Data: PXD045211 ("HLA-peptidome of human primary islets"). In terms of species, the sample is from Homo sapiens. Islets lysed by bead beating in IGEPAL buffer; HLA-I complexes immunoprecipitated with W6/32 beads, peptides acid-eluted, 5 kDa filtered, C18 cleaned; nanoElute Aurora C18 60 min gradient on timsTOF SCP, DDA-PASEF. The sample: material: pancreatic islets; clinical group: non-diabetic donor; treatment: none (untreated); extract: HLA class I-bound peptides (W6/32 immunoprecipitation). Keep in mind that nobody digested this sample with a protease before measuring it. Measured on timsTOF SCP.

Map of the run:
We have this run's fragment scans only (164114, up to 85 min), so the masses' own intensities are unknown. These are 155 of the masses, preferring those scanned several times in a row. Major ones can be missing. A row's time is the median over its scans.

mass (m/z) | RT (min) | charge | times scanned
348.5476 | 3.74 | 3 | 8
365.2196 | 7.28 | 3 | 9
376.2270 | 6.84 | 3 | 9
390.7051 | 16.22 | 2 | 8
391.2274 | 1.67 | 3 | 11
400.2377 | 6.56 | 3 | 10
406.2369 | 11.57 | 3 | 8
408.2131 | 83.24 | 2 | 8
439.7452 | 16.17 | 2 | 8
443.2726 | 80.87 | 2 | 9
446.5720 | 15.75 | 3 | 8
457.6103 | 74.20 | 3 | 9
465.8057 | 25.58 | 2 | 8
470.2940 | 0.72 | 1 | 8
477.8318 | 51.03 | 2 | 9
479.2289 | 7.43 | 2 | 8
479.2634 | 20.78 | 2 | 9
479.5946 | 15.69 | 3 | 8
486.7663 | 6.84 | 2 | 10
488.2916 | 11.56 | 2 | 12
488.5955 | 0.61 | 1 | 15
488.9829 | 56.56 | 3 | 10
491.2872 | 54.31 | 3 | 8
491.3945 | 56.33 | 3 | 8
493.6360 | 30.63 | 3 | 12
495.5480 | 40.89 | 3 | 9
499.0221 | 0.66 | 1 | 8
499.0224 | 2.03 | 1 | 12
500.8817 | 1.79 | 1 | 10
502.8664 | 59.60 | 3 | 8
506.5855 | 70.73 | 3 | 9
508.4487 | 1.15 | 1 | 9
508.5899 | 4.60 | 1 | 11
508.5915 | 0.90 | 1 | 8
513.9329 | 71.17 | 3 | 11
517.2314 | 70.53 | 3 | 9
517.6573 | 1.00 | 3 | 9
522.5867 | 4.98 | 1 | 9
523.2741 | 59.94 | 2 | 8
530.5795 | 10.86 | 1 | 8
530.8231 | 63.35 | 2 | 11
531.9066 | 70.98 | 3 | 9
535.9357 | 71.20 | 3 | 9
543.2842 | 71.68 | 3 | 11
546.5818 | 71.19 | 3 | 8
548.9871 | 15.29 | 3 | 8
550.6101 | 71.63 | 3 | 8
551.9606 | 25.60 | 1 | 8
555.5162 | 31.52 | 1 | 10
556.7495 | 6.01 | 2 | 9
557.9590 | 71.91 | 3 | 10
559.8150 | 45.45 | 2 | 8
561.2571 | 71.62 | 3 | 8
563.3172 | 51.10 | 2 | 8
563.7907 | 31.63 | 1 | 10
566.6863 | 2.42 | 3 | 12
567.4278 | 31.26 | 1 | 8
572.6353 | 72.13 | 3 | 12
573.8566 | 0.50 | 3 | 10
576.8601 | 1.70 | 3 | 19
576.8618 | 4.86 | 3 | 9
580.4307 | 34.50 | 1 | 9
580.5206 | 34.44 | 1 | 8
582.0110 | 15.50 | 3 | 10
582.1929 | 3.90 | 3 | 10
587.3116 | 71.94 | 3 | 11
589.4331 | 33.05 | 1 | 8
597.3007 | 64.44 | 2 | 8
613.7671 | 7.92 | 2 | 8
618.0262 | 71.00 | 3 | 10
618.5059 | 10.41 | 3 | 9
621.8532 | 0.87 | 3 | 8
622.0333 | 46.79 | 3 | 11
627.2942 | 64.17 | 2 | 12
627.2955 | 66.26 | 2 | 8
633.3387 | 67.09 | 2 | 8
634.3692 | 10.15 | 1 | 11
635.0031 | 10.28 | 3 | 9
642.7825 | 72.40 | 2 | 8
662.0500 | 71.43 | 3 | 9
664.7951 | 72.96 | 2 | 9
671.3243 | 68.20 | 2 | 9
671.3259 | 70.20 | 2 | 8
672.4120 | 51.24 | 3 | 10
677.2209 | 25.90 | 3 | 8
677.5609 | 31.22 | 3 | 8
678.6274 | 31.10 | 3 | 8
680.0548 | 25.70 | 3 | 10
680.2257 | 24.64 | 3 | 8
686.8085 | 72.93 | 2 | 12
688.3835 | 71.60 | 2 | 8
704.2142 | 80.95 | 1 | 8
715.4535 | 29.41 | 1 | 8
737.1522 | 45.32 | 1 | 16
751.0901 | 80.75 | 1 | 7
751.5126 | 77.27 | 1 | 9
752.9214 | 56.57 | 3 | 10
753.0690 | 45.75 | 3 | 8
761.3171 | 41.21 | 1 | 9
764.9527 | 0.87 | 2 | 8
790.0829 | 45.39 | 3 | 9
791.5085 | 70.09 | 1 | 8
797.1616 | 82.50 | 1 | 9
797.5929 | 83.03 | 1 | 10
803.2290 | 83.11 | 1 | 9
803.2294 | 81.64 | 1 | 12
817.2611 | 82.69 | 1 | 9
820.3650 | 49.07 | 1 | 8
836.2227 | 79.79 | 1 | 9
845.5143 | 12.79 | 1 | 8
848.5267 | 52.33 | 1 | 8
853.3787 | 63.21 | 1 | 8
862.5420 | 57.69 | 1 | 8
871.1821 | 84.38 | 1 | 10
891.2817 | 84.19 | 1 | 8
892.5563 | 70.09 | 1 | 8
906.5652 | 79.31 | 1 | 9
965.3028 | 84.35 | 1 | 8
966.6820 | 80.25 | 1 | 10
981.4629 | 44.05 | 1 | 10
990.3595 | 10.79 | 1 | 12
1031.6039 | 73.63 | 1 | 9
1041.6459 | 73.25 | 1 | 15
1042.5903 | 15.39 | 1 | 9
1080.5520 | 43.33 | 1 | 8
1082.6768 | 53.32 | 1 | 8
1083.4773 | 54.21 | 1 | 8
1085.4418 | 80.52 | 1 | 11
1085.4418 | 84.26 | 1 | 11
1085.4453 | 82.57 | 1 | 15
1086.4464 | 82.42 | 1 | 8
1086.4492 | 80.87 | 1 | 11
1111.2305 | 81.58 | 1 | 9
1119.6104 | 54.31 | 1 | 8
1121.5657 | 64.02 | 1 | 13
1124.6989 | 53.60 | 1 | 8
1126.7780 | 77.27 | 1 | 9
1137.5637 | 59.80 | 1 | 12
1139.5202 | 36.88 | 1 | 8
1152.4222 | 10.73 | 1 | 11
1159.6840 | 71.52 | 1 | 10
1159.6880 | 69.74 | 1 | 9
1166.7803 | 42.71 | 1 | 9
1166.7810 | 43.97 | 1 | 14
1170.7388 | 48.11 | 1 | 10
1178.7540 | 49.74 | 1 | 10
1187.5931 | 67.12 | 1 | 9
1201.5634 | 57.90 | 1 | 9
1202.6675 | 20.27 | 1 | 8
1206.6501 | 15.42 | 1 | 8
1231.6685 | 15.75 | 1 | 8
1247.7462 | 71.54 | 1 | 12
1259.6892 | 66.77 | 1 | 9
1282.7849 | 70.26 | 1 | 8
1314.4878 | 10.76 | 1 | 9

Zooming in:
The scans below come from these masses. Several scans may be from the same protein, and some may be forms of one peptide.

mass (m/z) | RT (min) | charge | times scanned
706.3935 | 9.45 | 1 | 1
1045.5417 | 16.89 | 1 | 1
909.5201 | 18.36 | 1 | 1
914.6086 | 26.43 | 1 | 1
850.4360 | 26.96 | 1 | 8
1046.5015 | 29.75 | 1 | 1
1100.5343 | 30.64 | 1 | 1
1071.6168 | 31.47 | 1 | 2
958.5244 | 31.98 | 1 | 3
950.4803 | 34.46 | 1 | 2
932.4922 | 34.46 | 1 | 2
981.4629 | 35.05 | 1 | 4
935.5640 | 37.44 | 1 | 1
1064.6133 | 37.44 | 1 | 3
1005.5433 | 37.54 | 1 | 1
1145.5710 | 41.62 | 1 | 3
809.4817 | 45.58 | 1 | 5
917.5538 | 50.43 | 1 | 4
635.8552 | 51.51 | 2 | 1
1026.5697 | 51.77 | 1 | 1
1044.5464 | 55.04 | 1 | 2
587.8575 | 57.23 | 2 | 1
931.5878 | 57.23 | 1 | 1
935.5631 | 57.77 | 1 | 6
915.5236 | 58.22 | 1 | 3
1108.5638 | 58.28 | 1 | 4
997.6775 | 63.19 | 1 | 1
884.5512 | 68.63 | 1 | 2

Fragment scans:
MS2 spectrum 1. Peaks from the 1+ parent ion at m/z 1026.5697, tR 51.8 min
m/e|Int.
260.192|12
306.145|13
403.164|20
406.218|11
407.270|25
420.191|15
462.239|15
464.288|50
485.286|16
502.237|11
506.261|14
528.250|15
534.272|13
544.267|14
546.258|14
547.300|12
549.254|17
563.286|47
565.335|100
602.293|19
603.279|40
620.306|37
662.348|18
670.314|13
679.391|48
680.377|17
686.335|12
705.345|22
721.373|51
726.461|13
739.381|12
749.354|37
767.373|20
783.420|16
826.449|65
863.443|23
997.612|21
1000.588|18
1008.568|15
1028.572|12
Plausible peptides:
1. SLFNTGFLK (confidence 99%)
From: tRNA (guanine(27)-N(2))-dimethyltransferase (TRMT1L, Q7Z2T5)
Annotated peaks:
306.145 int. TGF
407.270 y3
420.191 int. FNTG
462.239 b4
464.288 y4
546.258 b5-NH3
563.286 b5
565.335 y5
602.293 b6-H2O
603.279 b6-NH3
620.306 b6
662.348 y6-NH3
679.391 y6
739.381 a7
749.354 b7-H2O
767.373 b7
826.449 y7
863.443 b8-NH3
1008.568 precursor-H2O

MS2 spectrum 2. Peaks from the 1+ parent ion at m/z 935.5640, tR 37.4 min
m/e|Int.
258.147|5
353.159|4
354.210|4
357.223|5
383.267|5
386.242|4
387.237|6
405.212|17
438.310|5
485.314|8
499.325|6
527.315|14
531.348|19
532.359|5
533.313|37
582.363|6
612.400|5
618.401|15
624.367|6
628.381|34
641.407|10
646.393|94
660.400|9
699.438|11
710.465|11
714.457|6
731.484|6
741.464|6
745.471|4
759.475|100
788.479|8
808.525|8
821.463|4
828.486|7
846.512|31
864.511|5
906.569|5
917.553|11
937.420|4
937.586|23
Plausible peptides:
1. FKEKLLSA (confidence 99%)
From: Desmoplakin (DSP, P15924)
Annotated peaks:
258.147 int. KE
386.242 int. KEK
405.212 b3
499.325 int. KEKL
531.348 y5
532.359 y5+i
533.313 b4
618.401 a5
628.381 b5-H2O
646.393 b5
660.400 y6
731.484 a6
741.464 b6-H2O
759.475 b6
788.479 y7
828.486 b7-H2O
846.512 b7
917.553 precursor-H2O

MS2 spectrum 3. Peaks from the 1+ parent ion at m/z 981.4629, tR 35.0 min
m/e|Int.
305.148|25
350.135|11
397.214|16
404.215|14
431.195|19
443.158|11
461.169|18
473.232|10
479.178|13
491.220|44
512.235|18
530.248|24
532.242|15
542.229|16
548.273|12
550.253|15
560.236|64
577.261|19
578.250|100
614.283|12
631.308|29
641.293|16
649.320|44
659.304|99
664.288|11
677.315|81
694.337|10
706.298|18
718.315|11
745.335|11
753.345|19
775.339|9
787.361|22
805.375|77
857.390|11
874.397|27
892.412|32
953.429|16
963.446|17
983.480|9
Plausible peptides:
1. VEFDSVQSA (confidence 99%)
From: Heterogeneous nuclear ribonucleoprotein L (HNRNPL, P14866)
Annotated peaks:
305.148 y3
350.135 int. FDS
404.215 y4
473.232 y5-H2O
479.178 int. EFDS
491.220 b4
550.253 a5
560.236 b5-H2O
578.250 b5
649.320 a6
659.304 b6-H2O
677.315 b6
753.345 y7
787.361 b7-H2O
805.375 b7
874.397 b8-H2O
892.412 b8
963.446 precursor-H2O

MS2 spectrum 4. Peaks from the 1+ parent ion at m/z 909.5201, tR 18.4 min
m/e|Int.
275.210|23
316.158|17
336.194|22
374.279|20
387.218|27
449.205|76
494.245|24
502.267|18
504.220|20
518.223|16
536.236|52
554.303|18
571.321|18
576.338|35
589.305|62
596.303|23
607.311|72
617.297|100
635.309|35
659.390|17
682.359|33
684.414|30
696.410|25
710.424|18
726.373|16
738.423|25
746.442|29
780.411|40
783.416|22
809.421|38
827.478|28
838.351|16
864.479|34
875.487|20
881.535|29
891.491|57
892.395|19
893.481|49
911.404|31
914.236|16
Plausible peptides:
1. YGLDSVKK (confidence 95%)
From: Germ cell-less protein-like 1 (GMCL1, Q96IK5) (or a close relative)
Annotated peaks:
275.210 y2
374.279 y3
449.205 b4
518.223 b5-H2O
536.236 b5
576.338 y5
607.311 a6
617.297 b6-H2O
635.309 b6
746.442 y7
891.491 precursor-H2O

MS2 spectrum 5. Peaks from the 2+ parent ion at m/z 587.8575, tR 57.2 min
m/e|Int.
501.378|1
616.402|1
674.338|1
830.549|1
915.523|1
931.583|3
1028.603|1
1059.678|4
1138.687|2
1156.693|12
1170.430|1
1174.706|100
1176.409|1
Plausible peptides:
1. DKTTLDKLLK (confidence 90%)
From: Desmoplakin (DSP, P15924)
Annotated peaks:
501.378 y4
616.402 y5
674.338 b6
830.549 y7
915.523 b8
931.583 y8
1028.603 b9
1059.678 y9
1174.706 precursor

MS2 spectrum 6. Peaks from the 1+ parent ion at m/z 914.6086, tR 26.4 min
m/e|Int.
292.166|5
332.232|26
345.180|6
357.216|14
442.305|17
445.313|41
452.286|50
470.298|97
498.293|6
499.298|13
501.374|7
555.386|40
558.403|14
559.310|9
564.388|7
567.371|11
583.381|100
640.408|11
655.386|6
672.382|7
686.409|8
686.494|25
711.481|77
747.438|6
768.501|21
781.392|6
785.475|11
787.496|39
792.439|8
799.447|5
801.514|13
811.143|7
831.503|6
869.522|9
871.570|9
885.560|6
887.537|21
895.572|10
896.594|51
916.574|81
Plausible peptides:
1. LDKLLKGK (confidence 98%)
From: Desmoplakin (DSP, P15924)
Annotated peaks:
332.232 y3
357.216 b3
442.305 a4
445.313 y4
452.286 b4-H2O
470.298 b4
555.386 a5
558.403 y5
583.381 b5
686.494 y6
711.481 b6
768.501 b7
801.514 y7
896.594 precursor-H2O

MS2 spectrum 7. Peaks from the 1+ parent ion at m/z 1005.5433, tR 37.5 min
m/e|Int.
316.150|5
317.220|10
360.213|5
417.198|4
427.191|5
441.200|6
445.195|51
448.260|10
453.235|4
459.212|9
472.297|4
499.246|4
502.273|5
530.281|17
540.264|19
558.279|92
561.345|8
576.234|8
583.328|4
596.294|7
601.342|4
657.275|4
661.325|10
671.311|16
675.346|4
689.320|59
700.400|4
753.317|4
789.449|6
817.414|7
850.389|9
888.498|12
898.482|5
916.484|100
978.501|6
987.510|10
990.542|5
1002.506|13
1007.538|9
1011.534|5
Plausible peptides:
1. SEVELMKVA (confidence 99%)
From: Ornithine decarboxylase (ODC1, P11926)
Annotated peaks:
316.150 b3
317.220 y3
417.198 a4
445.195 b4
448.260 y4
472.297 int. LMKV
502.273 int. ELMK
530.281 a5
540.264 b5-H2O
558.279 b5
561.345 y5
661.325 a6
671.311 b6-H2O
689.320 b6
789.449 y7
817.414 b7
888.498 a8
898.482 b8-H2O
916.484 b8

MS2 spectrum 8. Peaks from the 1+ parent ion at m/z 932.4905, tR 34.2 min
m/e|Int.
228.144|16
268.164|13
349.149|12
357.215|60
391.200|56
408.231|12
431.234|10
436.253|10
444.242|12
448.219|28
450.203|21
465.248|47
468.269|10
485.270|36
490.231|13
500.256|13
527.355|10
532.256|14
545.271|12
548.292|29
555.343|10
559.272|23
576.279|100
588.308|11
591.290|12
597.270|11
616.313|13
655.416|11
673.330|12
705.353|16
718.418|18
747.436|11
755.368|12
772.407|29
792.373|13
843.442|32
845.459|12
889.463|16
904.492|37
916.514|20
Plausible peptides:
1. NLYGQPVAA (confidence 99%)
From: RRP12-like protein (RRP12, Q5JTH9)
Annotated peaks:
268.164 int. PVA
349.149 int. YGQ
357.215 y4
391.200 b3
448.219 b4
485.270 y5
548.292 a5
576.279 b5
673.330 b6
705.353 y7
755.368 b7-NH3
772.407 b7
843.442 b8

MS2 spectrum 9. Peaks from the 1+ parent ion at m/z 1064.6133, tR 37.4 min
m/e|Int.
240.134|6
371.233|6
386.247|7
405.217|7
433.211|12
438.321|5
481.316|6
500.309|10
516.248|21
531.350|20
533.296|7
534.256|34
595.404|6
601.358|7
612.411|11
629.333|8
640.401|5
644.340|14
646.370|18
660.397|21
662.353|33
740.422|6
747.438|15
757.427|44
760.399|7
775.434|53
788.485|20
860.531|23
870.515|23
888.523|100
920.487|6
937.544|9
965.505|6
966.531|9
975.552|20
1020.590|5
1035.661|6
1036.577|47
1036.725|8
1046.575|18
Against scan 2, this peptide measures about 129.05 Da heavier. Recurring here: that scan's y5, y6 and y7. Shifted by that mass: scan 2's b3 to 534.256 (b4 here), b4 to 662.353 (b5 here), b5 to 775.434 (b6 here), b6 to 888.523 (b7 here), b7 to 975.552 (b8 here).
Plausible peptides:
1. EFKEKLLSA (confidence 99%)
From: Desmoplakin (DSP, P15924)
Annotated peaks:
371.233 int. EKL
405.217 b3
516.248 b4-H2O
531.350 y5
534.256 b4
644.340 b5-H2O
660.397 y6
662.353 b5
747.438 a6
757.427 b6-H2O
775.434 b6
788.485 y7
860.531 a7
870.515 b7-H2O
888.523 b7
975.552 b8
1046.575 precursor-H2O

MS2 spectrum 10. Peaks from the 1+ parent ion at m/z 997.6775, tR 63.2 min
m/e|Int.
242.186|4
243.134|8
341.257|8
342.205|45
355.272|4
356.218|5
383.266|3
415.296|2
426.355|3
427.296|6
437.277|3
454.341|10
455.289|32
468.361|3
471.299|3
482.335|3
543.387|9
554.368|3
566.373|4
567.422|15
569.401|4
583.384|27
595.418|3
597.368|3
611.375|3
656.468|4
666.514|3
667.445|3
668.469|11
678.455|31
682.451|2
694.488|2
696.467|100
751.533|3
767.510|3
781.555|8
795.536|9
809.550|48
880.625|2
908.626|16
Plausible peptides:
1. LEVLKLLVA (confidence 99%)
From: Serine/threonine-protein phosphatase 6 regulatory ankyrin repeat subunit C (ANKRD52, Q8NB46)
Annotated peaks:
242.186 int. LK
243.134 b2
341.257 int. VLK
342.205 b3
355.272 int. LKL
415.296 y4
427.296 a4
437.277 b4-H2O
454.341 int. VLKL
455.289 b4
468.361 int. LKLL
543.387 y5
583.384 b5
656.468 y6
668.469 a6
678.455 b6-H2O
696.467 b6
781.555 a7
809.550 b7
880.625 a8
908.626 b8

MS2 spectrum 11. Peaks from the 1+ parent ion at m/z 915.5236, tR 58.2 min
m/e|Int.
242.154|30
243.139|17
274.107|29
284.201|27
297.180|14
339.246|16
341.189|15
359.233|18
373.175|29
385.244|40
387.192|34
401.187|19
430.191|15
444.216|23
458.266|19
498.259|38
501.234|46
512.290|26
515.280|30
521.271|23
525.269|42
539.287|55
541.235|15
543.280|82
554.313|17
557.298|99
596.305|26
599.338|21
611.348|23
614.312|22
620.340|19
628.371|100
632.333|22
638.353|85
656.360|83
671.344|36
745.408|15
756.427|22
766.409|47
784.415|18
Plausible peptides:
1. GLLTGDVQL (confidence 99%)
From: Superkiller complex protein 2 (SKIC2, Q15477)
Annotated peaks:
242.154 y2-H2O
274.107 int. TGD
284.201 b3
359.233 y3
373.175 int. TGDV
385.244 b4
387.192 int. LTGD
539.287 b6-H2O
557.298 b6
614.312 y6-H2O
628.371 a7
632.333 y6
638.353 b7-H2O
656.360 b7
745.408 y7
756.427 a8
766.409 b8-H2O
784.415 b8

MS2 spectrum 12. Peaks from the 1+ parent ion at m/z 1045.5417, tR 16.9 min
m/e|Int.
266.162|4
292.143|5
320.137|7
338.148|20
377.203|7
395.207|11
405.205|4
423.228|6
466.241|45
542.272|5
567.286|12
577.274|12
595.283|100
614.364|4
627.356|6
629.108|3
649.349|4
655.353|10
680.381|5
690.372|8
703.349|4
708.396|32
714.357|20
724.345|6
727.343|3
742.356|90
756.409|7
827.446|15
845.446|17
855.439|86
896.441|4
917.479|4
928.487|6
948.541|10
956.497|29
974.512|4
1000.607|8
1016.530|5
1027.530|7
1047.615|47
Plausible peptides:
1. AEHKEFITA (confidence 99%)
From: RRP12-like protein (RRP12, Q5JTH9)
Annotated peaks:
266.162 int. HK
338.148 b3
395.207 int. EHK
466.241 b4
542.272 int. HKEF
567.286 a5
577.274 b5-H2O
595.283 b5
690.372 y6-H2O
708.396 y6
714.357 a6
724.345 b6-H2O
742.356 b6
827.446 y7-H2O
845.446 y7
855.439 b7
928.487 a8
956.497 b8
974.512 y8
1027.530 precursor-H2O

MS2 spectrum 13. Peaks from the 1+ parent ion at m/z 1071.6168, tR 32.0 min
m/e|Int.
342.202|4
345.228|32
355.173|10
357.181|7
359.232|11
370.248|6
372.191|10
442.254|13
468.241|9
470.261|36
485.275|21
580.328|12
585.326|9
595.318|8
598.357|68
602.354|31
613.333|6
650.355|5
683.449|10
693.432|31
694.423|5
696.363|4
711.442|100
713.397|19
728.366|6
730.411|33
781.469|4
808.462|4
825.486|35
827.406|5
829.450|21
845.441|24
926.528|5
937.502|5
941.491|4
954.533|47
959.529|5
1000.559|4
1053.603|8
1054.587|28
Plausible peptides:
1. ILDQKINEV (confidence 99%)
From: Ornithine decarboxylase (ODC1, P11926)
Annotated peaks:
342.202 b3
357.181 int. LDQ
370.248 int. QKI
372.191 int. DQK
470.261 b4
485.275 int. LDQK
585.326 y5-NH3
598.357 b5
602.354 y5
683.449 a6
693.432 b6-H2O
694.423 b6-NH3
711.442 b6
730.411 y6
808.462 b7-NH3
825.486 b7
845.441 y7
926.528 a8
937.502 b8-NH3
941.491 y8-NH3
954.533 b8
1053.603 precursor-H2O
1054.587 precursor-NH3

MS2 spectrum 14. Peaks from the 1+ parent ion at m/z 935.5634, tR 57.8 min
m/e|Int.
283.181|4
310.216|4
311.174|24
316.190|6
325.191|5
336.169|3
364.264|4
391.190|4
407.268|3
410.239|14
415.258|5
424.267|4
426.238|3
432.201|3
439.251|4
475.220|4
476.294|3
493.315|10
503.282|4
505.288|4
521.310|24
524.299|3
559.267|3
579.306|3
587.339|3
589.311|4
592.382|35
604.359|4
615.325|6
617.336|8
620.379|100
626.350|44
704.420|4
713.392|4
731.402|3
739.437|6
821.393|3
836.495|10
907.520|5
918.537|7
Plausible peptides:
1. VPLPNVPSI (confidence 99%)
From: Charged multivesicular body protein 4b (CHMP4B, Q9H444) (or a close relative)
Annotated peaks:
310.216 b3
311.174 int. PNV
316.190 y3
325.191 int. LPN
407.268 b4
415.258 y4
493.315 a5
521.310 b5
592.382 a6
620.379 b6
626.350 y6
739.437 y7
836.495 y8
918.537 precursor-NH3

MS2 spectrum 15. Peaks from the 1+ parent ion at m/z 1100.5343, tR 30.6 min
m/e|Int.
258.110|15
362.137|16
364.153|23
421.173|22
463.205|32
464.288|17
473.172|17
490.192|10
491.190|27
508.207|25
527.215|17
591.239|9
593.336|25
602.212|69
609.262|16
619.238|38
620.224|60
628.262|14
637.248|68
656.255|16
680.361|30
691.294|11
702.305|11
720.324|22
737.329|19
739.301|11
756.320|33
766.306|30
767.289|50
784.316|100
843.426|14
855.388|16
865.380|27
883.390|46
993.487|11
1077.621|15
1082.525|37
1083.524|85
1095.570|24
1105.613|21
Plausible peptides:
1. QEYSEFVKA (confidence 99%)
From: Rho GTPase-activating protein 29 (ARHGAP29, Q52LW3)
Annotated peaks:
258.110 b2
364.153 int. SEF
421.173 b3
464.288 y4
490.192 b4-H2O
508.207 b4
527.215 int. YSEF
593.336 y5
609.262 a5
619.238 b5-H2O
620.224 b5-NH3
637.248 b5
680.361 y6
756.320 a6
766.306 b6-H2O
767.289 b6-NH3
784.316 b6
843.426 y7
855.388 a7
865.380 b7-H2O
883.390 b7
1082.525 precursor-H2O

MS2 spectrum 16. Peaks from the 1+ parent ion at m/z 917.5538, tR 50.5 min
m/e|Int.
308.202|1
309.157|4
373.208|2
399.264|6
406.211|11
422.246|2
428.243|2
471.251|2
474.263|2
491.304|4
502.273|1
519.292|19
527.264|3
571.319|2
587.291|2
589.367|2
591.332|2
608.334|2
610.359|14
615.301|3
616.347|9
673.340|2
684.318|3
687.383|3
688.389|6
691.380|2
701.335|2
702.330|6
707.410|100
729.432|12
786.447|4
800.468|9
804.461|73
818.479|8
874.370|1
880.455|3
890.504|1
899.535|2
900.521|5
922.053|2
Plausible peptides:
1. IPPPNPLAV (confidence 99%)
From: Desmoplakin (DSP, P15924)
Annotated peaks:
308.202 b3
309.157 int. PPN
399.264 y4
406.211 int. PPPN
422.246 int. PNPL
491.304 a5
502.273 b5-NH3
519.292 b5
610.359 y6
616.347 b6
707.410 y7
729.432 b7
800.468 b8
804.461 y8
899.535 precursor-H2O
900.521 precursor-NH3

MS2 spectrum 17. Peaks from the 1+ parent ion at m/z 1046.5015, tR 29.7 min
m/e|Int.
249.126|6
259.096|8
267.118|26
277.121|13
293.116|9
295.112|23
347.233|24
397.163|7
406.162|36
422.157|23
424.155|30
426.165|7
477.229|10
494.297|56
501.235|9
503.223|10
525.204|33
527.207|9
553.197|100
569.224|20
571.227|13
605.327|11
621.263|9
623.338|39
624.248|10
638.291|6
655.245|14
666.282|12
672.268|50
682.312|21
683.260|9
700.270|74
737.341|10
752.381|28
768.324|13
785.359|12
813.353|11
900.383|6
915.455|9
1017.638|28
Plausible peptides:
1. MYEEFLSK (confidence 99%)
From: cAMP-dependent protein kinase type I-beta regulatory subunit (PRKAR1B, P31321) (or a close relative)
Annotated peaks:
249.126 int. EF-CO
259.096 int. EE
267.118 a2
277.121 int. EF
293.116 int. YE
295.112 b2
347.233 y3
406.162 int. EEF
422.157 int. YEE
424.155 b3
477.229 int. EFLS
494.297 y4
525.204 a4
553.197 b4
569.224 int. YEEF
605.327 y5-H2O
623.338 y5
672.268 a5
700.270 b5
752.381 y6
785.359 a6
813.353 b6
900.383 b7
915.455 y7

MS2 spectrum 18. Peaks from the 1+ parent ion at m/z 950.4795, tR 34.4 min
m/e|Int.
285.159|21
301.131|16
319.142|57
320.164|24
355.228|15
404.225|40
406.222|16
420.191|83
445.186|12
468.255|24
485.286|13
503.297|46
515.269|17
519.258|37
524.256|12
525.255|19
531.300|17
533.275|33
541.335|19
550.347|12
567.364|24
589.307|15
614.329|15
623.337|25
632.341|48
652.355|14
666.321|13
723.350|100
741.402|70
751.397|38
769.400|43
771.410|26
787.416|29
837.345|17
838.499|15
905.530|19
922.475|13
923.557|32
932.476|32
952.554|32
Plausible peptides:
1. GAVGFVTHY (confidence 99%)
From: Pecanex-like protein 2 (PCNX2, A6NKB5)
Annotated peaks:
285.159 b4
301.131 y2-H2O
319.142 y2
420.191 y3
503.297 a6
519.258 y4
531.300 b6
614.329 b7-H2O
632.341 b7
666.321 y5
723.350 y6
741.402 a8
751.397 b8-H2O
769.400 b8
932.476 precursor-H2O

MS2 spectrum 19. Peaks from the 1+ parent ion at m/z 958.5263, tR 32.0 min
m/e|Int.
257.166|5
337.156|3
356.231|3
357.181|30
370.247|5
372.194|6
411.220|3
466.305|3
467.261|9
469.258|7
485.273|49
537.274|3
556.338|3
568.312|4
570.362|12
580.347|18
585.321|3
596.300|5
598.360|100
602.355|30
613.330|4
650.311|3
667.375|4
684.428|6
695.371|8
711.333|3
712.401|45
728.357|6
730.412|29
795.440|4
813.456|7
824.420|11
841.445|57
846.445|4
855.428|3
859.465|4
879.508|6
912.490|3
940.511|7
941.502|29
Compared with scan 13, this peptide measures about 113.09 Da lighter. The peaks in common include that scan's y5 and y6. Moved by the same mass: scan 13's b5 to 485.273 (b4 here), b6 to 598.360 (b5 here), b7 to 712.401 (b6 here), b8 to 841.445 (b7 here).
Plausible peptides:
1. LDQKINEV (confidence 99%)
From: Ornithine decarboxylase (ODC1, P11926)
Annotated peaks:
257.166 int. QK
356.231 int. KIN
357.181 b3
370.247 int. QKI
372.194 int. DQK
467.261 b4-H2O
485.273 b4
570.362 a5
580.347 b5-H2O
585.321 y5-NH3
598.360 b5
602.355 y5
695.371 b6-NH3
712.401 b6
730.412 y6
813.456 a7
824.420 b7-NH3
841.445 b7
940.511 precursor-H2O
941.502 precursor-NH3

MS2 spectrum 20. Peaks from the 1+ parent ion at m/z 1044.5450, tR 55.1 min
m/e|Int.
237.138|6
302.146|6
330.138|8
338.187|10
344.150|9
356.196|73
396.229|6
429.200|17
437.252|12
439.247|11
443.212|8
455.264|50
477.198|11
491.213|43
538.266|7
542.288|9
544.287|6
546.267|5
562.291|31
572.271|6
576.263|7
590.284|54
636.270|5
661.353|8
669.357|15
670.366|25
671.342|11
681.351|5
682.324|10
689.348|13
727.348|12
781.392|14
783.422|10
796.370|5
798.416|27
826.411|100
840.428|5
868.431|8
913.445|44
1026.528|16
Plausible peptides:
1. FLDDVVHSL (confidence 99%)
From: Probable JmjC domain-containing histone demethylation protein 2C (JMJD1C, Q15652)
Annotated peaks:
237.138 int. VH
338.187 y3-H2O
344.150 int. LDD
356.196 y3
429.200 int. DDVV
437.252 y4-H2O
443.212 int. LDDV
455.264 y4
491.213 b4
562.291 a5
572.271 b5-H2O
590.284 b5
661.353 a6
669.357 y6
671.342 b6-H2O
689.348 b6
798.416 a7
826.411 b7
913.445 b8
1026.528 precursor-H2O

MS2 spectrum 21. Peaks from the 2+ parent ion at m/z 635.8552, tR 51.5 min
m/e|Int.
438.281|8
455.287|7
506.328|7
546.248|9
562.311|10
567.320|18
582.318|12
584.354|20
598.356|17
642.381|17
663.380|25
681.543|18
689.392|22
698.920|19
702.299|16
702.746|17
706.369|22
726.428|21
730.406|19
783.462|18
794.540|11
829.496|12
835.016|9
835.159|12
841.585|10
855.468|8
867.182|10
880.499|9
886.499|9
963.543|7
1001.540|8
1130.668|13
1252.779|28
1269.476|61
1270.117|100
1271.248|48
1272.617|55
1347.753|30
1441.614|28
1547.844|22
Plausible peptides: no reliable match

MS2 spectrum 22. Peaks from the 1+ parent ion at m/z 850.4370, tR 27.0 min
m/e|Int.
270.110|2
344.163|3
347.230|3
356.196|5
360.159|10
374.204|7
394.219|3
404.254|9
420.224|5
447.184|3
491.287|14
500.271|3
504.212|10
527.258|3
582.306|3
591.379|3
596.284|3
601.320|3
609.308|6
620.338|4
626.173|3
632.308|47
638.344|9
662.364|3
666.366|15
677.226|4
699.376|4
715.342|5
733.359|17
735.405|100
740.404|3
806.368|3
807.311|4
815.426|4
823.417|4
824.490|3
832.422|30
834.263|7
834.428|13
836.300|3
Plausible peptides:
1. DPFSGKTV (confidence 99%)
From: Desmoplakin (DSP, P15924)
Annotated peaks:
347.230 y3
360.159 b3
374.204 int. SGKT
404.254 y4
420.224 int. FSGK
447.184 b4
491.287 y5
504.212 b5
620.338 y6-H2O
632.308 b6
638.344 y6
715.342 b7-H2O
733.359 b7
735.405 y7
832.422 precursor-H2O

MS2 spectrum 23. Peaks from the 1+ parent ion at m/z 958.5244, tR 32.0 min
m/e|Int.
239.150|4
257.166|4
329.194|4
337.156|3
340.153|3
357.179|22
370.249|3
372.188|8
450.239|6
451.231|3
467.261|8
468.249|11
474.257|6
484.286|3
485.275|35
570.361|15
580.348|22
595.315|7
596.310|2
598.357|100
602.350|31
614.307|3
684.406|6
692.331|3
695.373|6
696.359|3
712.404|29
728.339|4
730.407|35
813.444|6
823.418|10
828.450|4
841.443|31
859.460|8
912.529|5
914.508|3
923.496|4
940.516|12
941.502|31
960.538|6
The same precursor as scan 19 and at about the same time. Recurring here: scan 19's b3, b4, b5, b6, b7, y5 and y6.
Plausible peptides:
1. LDQKINEV (confidence 99%)
From: Ornithine decarboxylase (ODC1, P11926)
Annotated peaks:
257.166 int. QK
357.179 b3
370.249 int. QKI
372.188 int. DQK
467.261 b4-H2O
468.249 b4-NH3
474.257 y4
484.286 int. QKIN
485.275 b4
570.361 a5
580.348 b5-H2O
598.357 b5
602.350 y5
684.406 a6
695.373 b6-NH3
712.404 b6
730.407 y6
813.444 a7
823.418 b7-H2O
841.443 b7
940.516 precursor-H2O
941.502 precursor-NH3

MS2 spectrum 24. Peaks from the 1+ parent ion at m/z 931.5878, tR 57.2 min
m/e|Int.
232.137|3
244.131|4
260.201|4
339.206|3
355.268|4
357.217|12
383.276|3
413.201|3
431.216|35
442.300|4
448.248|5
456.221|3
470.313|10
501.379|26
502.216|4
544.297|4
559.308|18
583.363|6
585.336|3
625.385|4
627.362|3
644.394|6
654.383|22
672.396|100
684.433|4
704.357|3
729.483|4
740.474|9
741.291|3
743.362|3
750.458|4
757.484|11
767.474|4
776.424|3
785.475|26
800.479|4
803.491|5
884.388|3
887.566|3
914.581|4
Against scan 5, this peptide measures about 243.12 Da lighter. The peaks in common include scan 5's y4. Moved by the same mass: that scan's b6 to 431.216 (b4 here), b8 to 672.396 (b6 here), b9 to 785.475 (b7 here).
Plausible peptides:
1. TTLDKLLK (confidence 98%)
From: Desmoplakin (DSP, P15924)
Annotated peaks:
244.131 int. DK
260.201 y2
355.268 y3-H2O
357.217 int. LDK
413.201 b4-H2O
431.216 b4
501.379 y4
559.308 b5
644.394 a6
654.383 b6-H2O
672.396 b6
729.483 y6
757.484 a7
767.474 b7-H2O
785.475 b7
914.581 precursor-NH3

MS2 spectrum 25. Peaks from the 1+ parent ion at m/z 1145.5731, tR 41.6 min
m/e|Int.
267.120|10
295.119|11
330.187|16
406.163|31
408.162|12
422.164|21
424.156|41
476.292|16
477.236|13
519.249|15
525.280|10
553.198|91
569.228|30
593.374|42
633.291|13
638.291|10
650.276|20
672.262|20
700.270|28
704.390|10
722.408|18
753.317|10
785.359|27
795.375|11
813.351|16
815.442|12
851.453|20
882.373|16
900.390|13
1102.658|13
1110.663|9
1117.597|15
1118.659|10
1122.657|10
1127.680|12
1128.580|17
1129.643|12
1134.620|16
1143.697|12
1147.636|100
Relative to scan 17, this peptide measures about 99.07 Da heavier. The peaks in common include that scan's b2, b3, b4, b5, b6 and b7. Shifted by that mass: scan 17's y4 to 593.374 (y5 here), y5 to 722.408 (y6 here), y6 to 851.453 (y7 here).
Plausible peptides:
1. MYEEFLSKV (confidence 99%)
From: cAMP-dependent protein kinase type I-beta regulatory subunit (PRKAR1B, P31321) (or a close relative)
Annotated peaks:
267.120 a2
295.119 b2
406.163 int. EEF
422.164 int. YEE
424.156 b3
476.292 int. FLSK
477.236 int. EFLS
519.249 int. EEFL
553.198 b4
569.228 int. YEEF
593.374 y5
700.270 b5
704.390 y6-H2O
722.408 y6
785.359 a6
813.351 b6
851.453 y7
882.373 b7-H2O
900.390 b7

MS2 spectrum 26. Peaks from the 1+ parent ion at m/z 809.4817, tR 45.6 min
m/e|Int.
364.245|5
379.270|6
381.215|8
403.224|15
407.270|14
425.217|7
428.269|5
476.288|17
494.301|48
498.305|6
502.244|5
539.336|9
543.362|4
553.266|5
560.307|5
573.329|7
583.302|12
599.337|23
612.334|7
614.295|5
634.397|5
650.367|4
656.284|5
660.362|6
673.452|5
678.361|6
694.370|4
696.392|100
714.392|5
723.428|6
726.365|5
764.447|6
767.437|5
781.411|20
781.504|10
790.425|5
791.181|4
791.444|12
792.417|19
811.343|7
Plausible peptides:
1. IPPVSPSI (confidence 80%)
2. IPPVSTPV (confidence 10%)
From: Arrestin domain-containing protein 3 (ARRDC3, Q96B67), if the peptide is right
Annotated peaks for the leading candidate:
379.270 a4
381.215 int. PPVS
403.224 y4
407.270 b4
476.288 b5-H2O
494.301 b5
573.329 b6-H2O
599.337 y6
660.362 b7-H2O
678.361 b7
696.392 y7
791.444 precursor-H2O

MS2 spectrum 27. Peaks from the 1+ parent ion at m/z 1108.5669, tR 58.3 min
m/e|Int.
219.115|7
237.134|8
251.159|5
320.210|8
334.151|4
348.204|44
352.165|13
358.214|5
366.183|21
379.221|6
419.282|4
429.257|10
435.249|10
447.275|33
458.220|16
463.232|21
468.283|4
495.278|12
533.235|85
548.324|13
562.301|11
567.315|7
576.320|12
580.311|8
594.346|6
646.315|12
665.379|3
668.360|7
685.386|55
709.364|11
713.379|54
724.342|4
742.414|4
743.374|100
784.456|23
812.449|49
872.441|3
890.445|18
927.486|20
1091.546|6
Plausible peptides:
1. FAFPLHVDY (confidence 99%)
From: Arf-GAP with SH3 domain, ANK repeat and PH domain-containing protein 3 (ASAP3, Q8TDY4)
Annotated peaks:
219.115 b2
237.134 int. HV
348.204 int. PLH
352.165 int. HVD
358.214 int. FPL
366.183 b3
429.257 int. AFPL
447.275 int. PLHV
463.232 b4
495.278 int. FPLH
533.235 y4
548.324 a5
562.301 int. PLHVD
576.320 b5
646.315 y5
685.386 a6
713.379 b6
743.374 y6
784.456 a7
812.449 b7
872.441 y7-H2O
890.445 y7

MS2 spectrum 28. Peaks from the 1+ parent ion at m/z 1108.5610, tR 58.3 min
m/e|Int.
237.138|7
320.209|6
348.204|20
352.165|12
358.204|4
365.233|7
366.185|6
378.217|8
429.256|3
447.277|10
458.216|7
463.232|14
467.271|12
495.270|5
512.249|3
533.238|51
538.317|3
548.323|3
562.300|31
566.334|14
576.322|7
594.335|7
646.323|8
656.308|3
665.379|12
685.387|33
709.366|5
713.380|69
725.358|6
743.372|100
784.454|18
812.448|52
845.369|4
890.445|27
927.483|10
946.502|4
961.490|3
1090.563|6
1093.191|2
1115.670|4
Same precursor as scan 27 and at about the same time. Shared peaks include that scan's b4, b5, b6, b7, y4, y5, y6 and y7.
Plausible peptides:
1. FAFPLHVDY (confidence 99%)
From: Arf-GAP with SH3 domain, ANK repeat and PH domain-containing protein 3 (ASAP3, Q8TDY4)
Annotated peaks:
237.138 int. HV
348.204 int. PLH
352.165 int. HVD
366.185 b3
429.256 int. AFPL
447.277 int. PLHV
463.232 b4
495.270 int. FPLH
533.238 y4
548.323 a5
562.300 int. PLHVD
576.322 b5
646.323 y5
685.387 a6
713.380 b6
725.358 y6-H2O
743.372 y6
784.454 a7
812.448 b7
890.445 y7
927.483 b8
961.490 y8

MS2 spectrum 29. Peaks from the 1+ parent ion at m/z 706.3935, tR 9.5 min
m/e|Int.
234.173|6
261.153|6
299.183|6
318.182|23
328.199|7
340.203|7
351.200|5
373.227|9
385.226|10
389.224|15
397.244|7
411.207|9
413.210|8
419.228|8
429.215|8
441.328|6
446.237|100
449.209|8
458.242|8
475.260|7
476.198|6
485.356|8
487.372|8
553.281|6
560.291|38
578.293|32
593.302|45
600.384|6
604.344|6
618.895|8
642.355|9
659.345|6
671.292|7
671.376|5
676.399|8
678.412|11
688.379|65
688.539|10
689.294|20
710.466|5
Plausible peptides:
1. LFGAGGGK (confidence 99%)
From: Charged multivesicular body protein 4b (CHMP4B, Q9H444)
Annotated peaks:
261.153 b2
318.182 b3
389.224 b4
429.215 y6-NH3
446.237 b5
560.291 b7
593.302 y7
688.379 precursor-H2O

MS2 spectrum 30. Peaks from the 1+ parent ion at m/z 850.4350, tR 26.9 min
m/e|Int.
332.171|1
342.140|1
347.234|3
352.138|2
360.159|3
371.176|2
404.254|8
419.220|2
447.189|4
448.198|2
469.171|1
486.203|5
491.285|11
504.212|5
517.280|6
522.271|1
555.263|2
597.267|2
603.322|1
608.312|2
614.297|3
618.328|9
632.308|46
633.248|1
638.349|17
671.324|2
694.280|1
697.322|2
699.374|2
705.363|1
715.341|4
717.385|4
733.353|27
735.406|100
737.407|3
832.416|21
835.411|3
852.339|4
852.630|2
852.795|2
Same precursor as scan 22 and at about the same time. Recurring here: scan 22's b5, b6, b7, y3, y4, y5, y6 and y7.
Plausible peptides:
1. DPFSGKTV (confidence 99%)
From: Desmoplakin (DSP, P15924)
Annotated peaks:
347.234 y3
360.159 b3
404.254 y4
447.189 b4
448.198 b4+i
486.203 b5-H2O
491.285 y5
504.212 b5
517.280 int. PFSGK
614.297 b6-H2O
618.328 int. PFSGKT
632.308 b6
638.349 y6
705.363 a7
715.341 b7-H2O
717.385 y7-H2O
733.353 b7
735.406 y7
832.416 precursor-H2O

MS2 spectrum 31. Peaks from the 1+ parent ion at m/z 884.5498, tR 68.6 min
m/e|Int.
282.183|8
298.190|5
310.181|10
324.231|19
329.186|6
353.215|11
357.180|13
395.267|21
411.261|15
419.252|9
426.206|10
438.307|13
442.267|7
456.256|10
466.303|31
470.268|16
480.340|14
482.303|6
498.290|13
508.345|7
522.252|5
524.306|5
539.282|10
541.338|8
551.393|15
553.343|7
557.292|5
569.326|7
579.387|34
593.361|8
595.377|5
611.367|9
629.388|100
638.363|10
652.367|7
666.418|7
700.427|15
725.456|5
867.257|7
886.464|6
Plausible peptides:
1. ALAPLLSSL (confidence 99%)
From: Serine/threonine-protein phosphatase 6 regulatory ankyrin repeat subunit C (ANKRD52, Q8NB46)
Annotated peaks:
282.183 int. LAP
324.231 int. PLL
353.215 b4
395.267 int. LAPL
411.261 int. PLLS
419.252 y4
438.307 a5
466.303 b5
498.290 int. PLLSS
551.393 a6
579.387 b6
629.388 y6
666.418 b7
700.427 y7

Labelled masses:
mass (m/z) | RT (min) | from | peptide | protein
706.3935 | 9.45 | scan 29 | LFGAGGGK | CHMP4B
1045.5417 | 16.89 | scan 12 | AEHKEFITA | RRP12
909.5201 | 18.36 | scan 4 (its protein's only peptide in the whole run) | YGLDSVKK | GMCL1 (or a close relative) (rests on one peptide)
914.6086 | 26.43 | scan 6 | LDKLLKGK | DSP
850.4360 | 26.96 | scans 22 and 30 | DPFSGKTV | DSP
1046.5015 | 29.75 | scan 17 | MYEEFLSK | PRKAR1B (or a close relative)
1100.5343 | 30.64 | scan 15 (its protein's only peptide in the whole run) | QEYSEFVKA | ARHGAP29 (rests on one peptide)
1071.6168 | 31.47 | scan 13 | ILDQKINEV | ODC1
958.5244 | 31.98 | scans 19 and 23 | LDQKINEV | ODC1
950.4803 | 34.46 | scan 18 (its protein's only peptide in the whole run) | GAVGFVTHY | PCNX2 (rests on one peptide)
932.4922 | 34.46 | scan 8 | NLYGQPVAA | RRP12
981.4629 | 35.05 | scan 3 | VEFDSVQSA | HNRNPL
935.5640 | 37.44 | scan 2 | FKEKLLSA | DSP
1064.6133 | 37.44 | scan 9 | EFKEKLLSA | DSP
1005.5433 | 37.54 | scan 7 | SEVELMKVA | ODC1
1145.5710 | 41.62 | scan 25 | MYEEFLSKV | PRKAR1B (or a close relative)
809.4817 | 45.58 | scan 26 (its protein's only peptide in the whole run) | IPPVSPSI (uncertain) | ARRDC3, if the peptide is right (rests on one peptide)
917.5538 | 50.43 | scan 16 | IPPPNPLAV | DSP
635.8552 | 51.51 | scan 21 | unlabelled | -
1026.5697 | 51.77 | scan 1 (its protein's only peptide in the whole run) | SLFNTGFLK | TRMT1L (rests on one peptide)
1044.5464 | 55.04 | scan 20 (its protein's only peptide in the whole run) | FLDDVVHSL | JMJD1C (rests on one peptide)
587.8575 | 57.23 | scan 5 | DKTTLDKLLK | DSP
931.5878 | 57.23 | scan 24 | TTLDKLLK | DSP
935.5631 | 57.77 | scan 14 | VPLPNVPSI | CHMP4B (or a close relative)
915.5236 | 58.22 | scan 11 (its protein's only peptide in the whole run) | GLLTGDVQL | SKIC2 (rests on one peptide)
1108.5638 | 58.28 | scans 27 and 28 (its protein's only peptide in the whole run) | FAFPLHVDY | ASAP3 (rests on one peptide)
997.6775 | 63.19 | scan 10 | LEVLKLLVA | ANKRD52
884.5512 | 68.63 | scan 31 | ALAPLLSSL | ANKRD52

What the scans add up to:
- Scans 2, 5, 6, 9, 16, 22, 24 and 30: 7 peptides of Desmoplakin (DSP, P15924). These scans cover residues 512-520, 1987-1998, 2098-2105 and 2324-2332 of its 2871 residues.
- Scans 7, 13, 19 and 23: 3 peptides of Ornithine decarboxylase (ODC1, P11926). These scans cover residues 23-31 and 135-143 of its 461 residues.
- Scans 8 and 12: 2 peptides of RRP12-like protein (RRP12, Q5JTH9). These scans cover residues 695-703 and 849-857 of its 1297 residues.
- Scans 10 and 31: 2 peptides of Serine/threonine-protein phosphatase 6 regulatory ankyrin repeat subunit C (ANKRD52, Q8NB46). These scans cover residues 125-133 and 186-194 of its 1076 residues.
- Scans 14 and 29: 2 peptides of Charged multivesicular body protein 4b (CHMP4B, Q9H444). These scans cover residues 7-14 and 189-197 of its 224 residues. 1 of the peptides could also come from a close relative.
- Scans 17 and 25: 2 peptides of cAMP-dependent protein kinase type I-beta regulatory subunit (PRKAR1B, P31321). These scans cover residues 245-253 of its 381 residues. Each could also come from a close relative.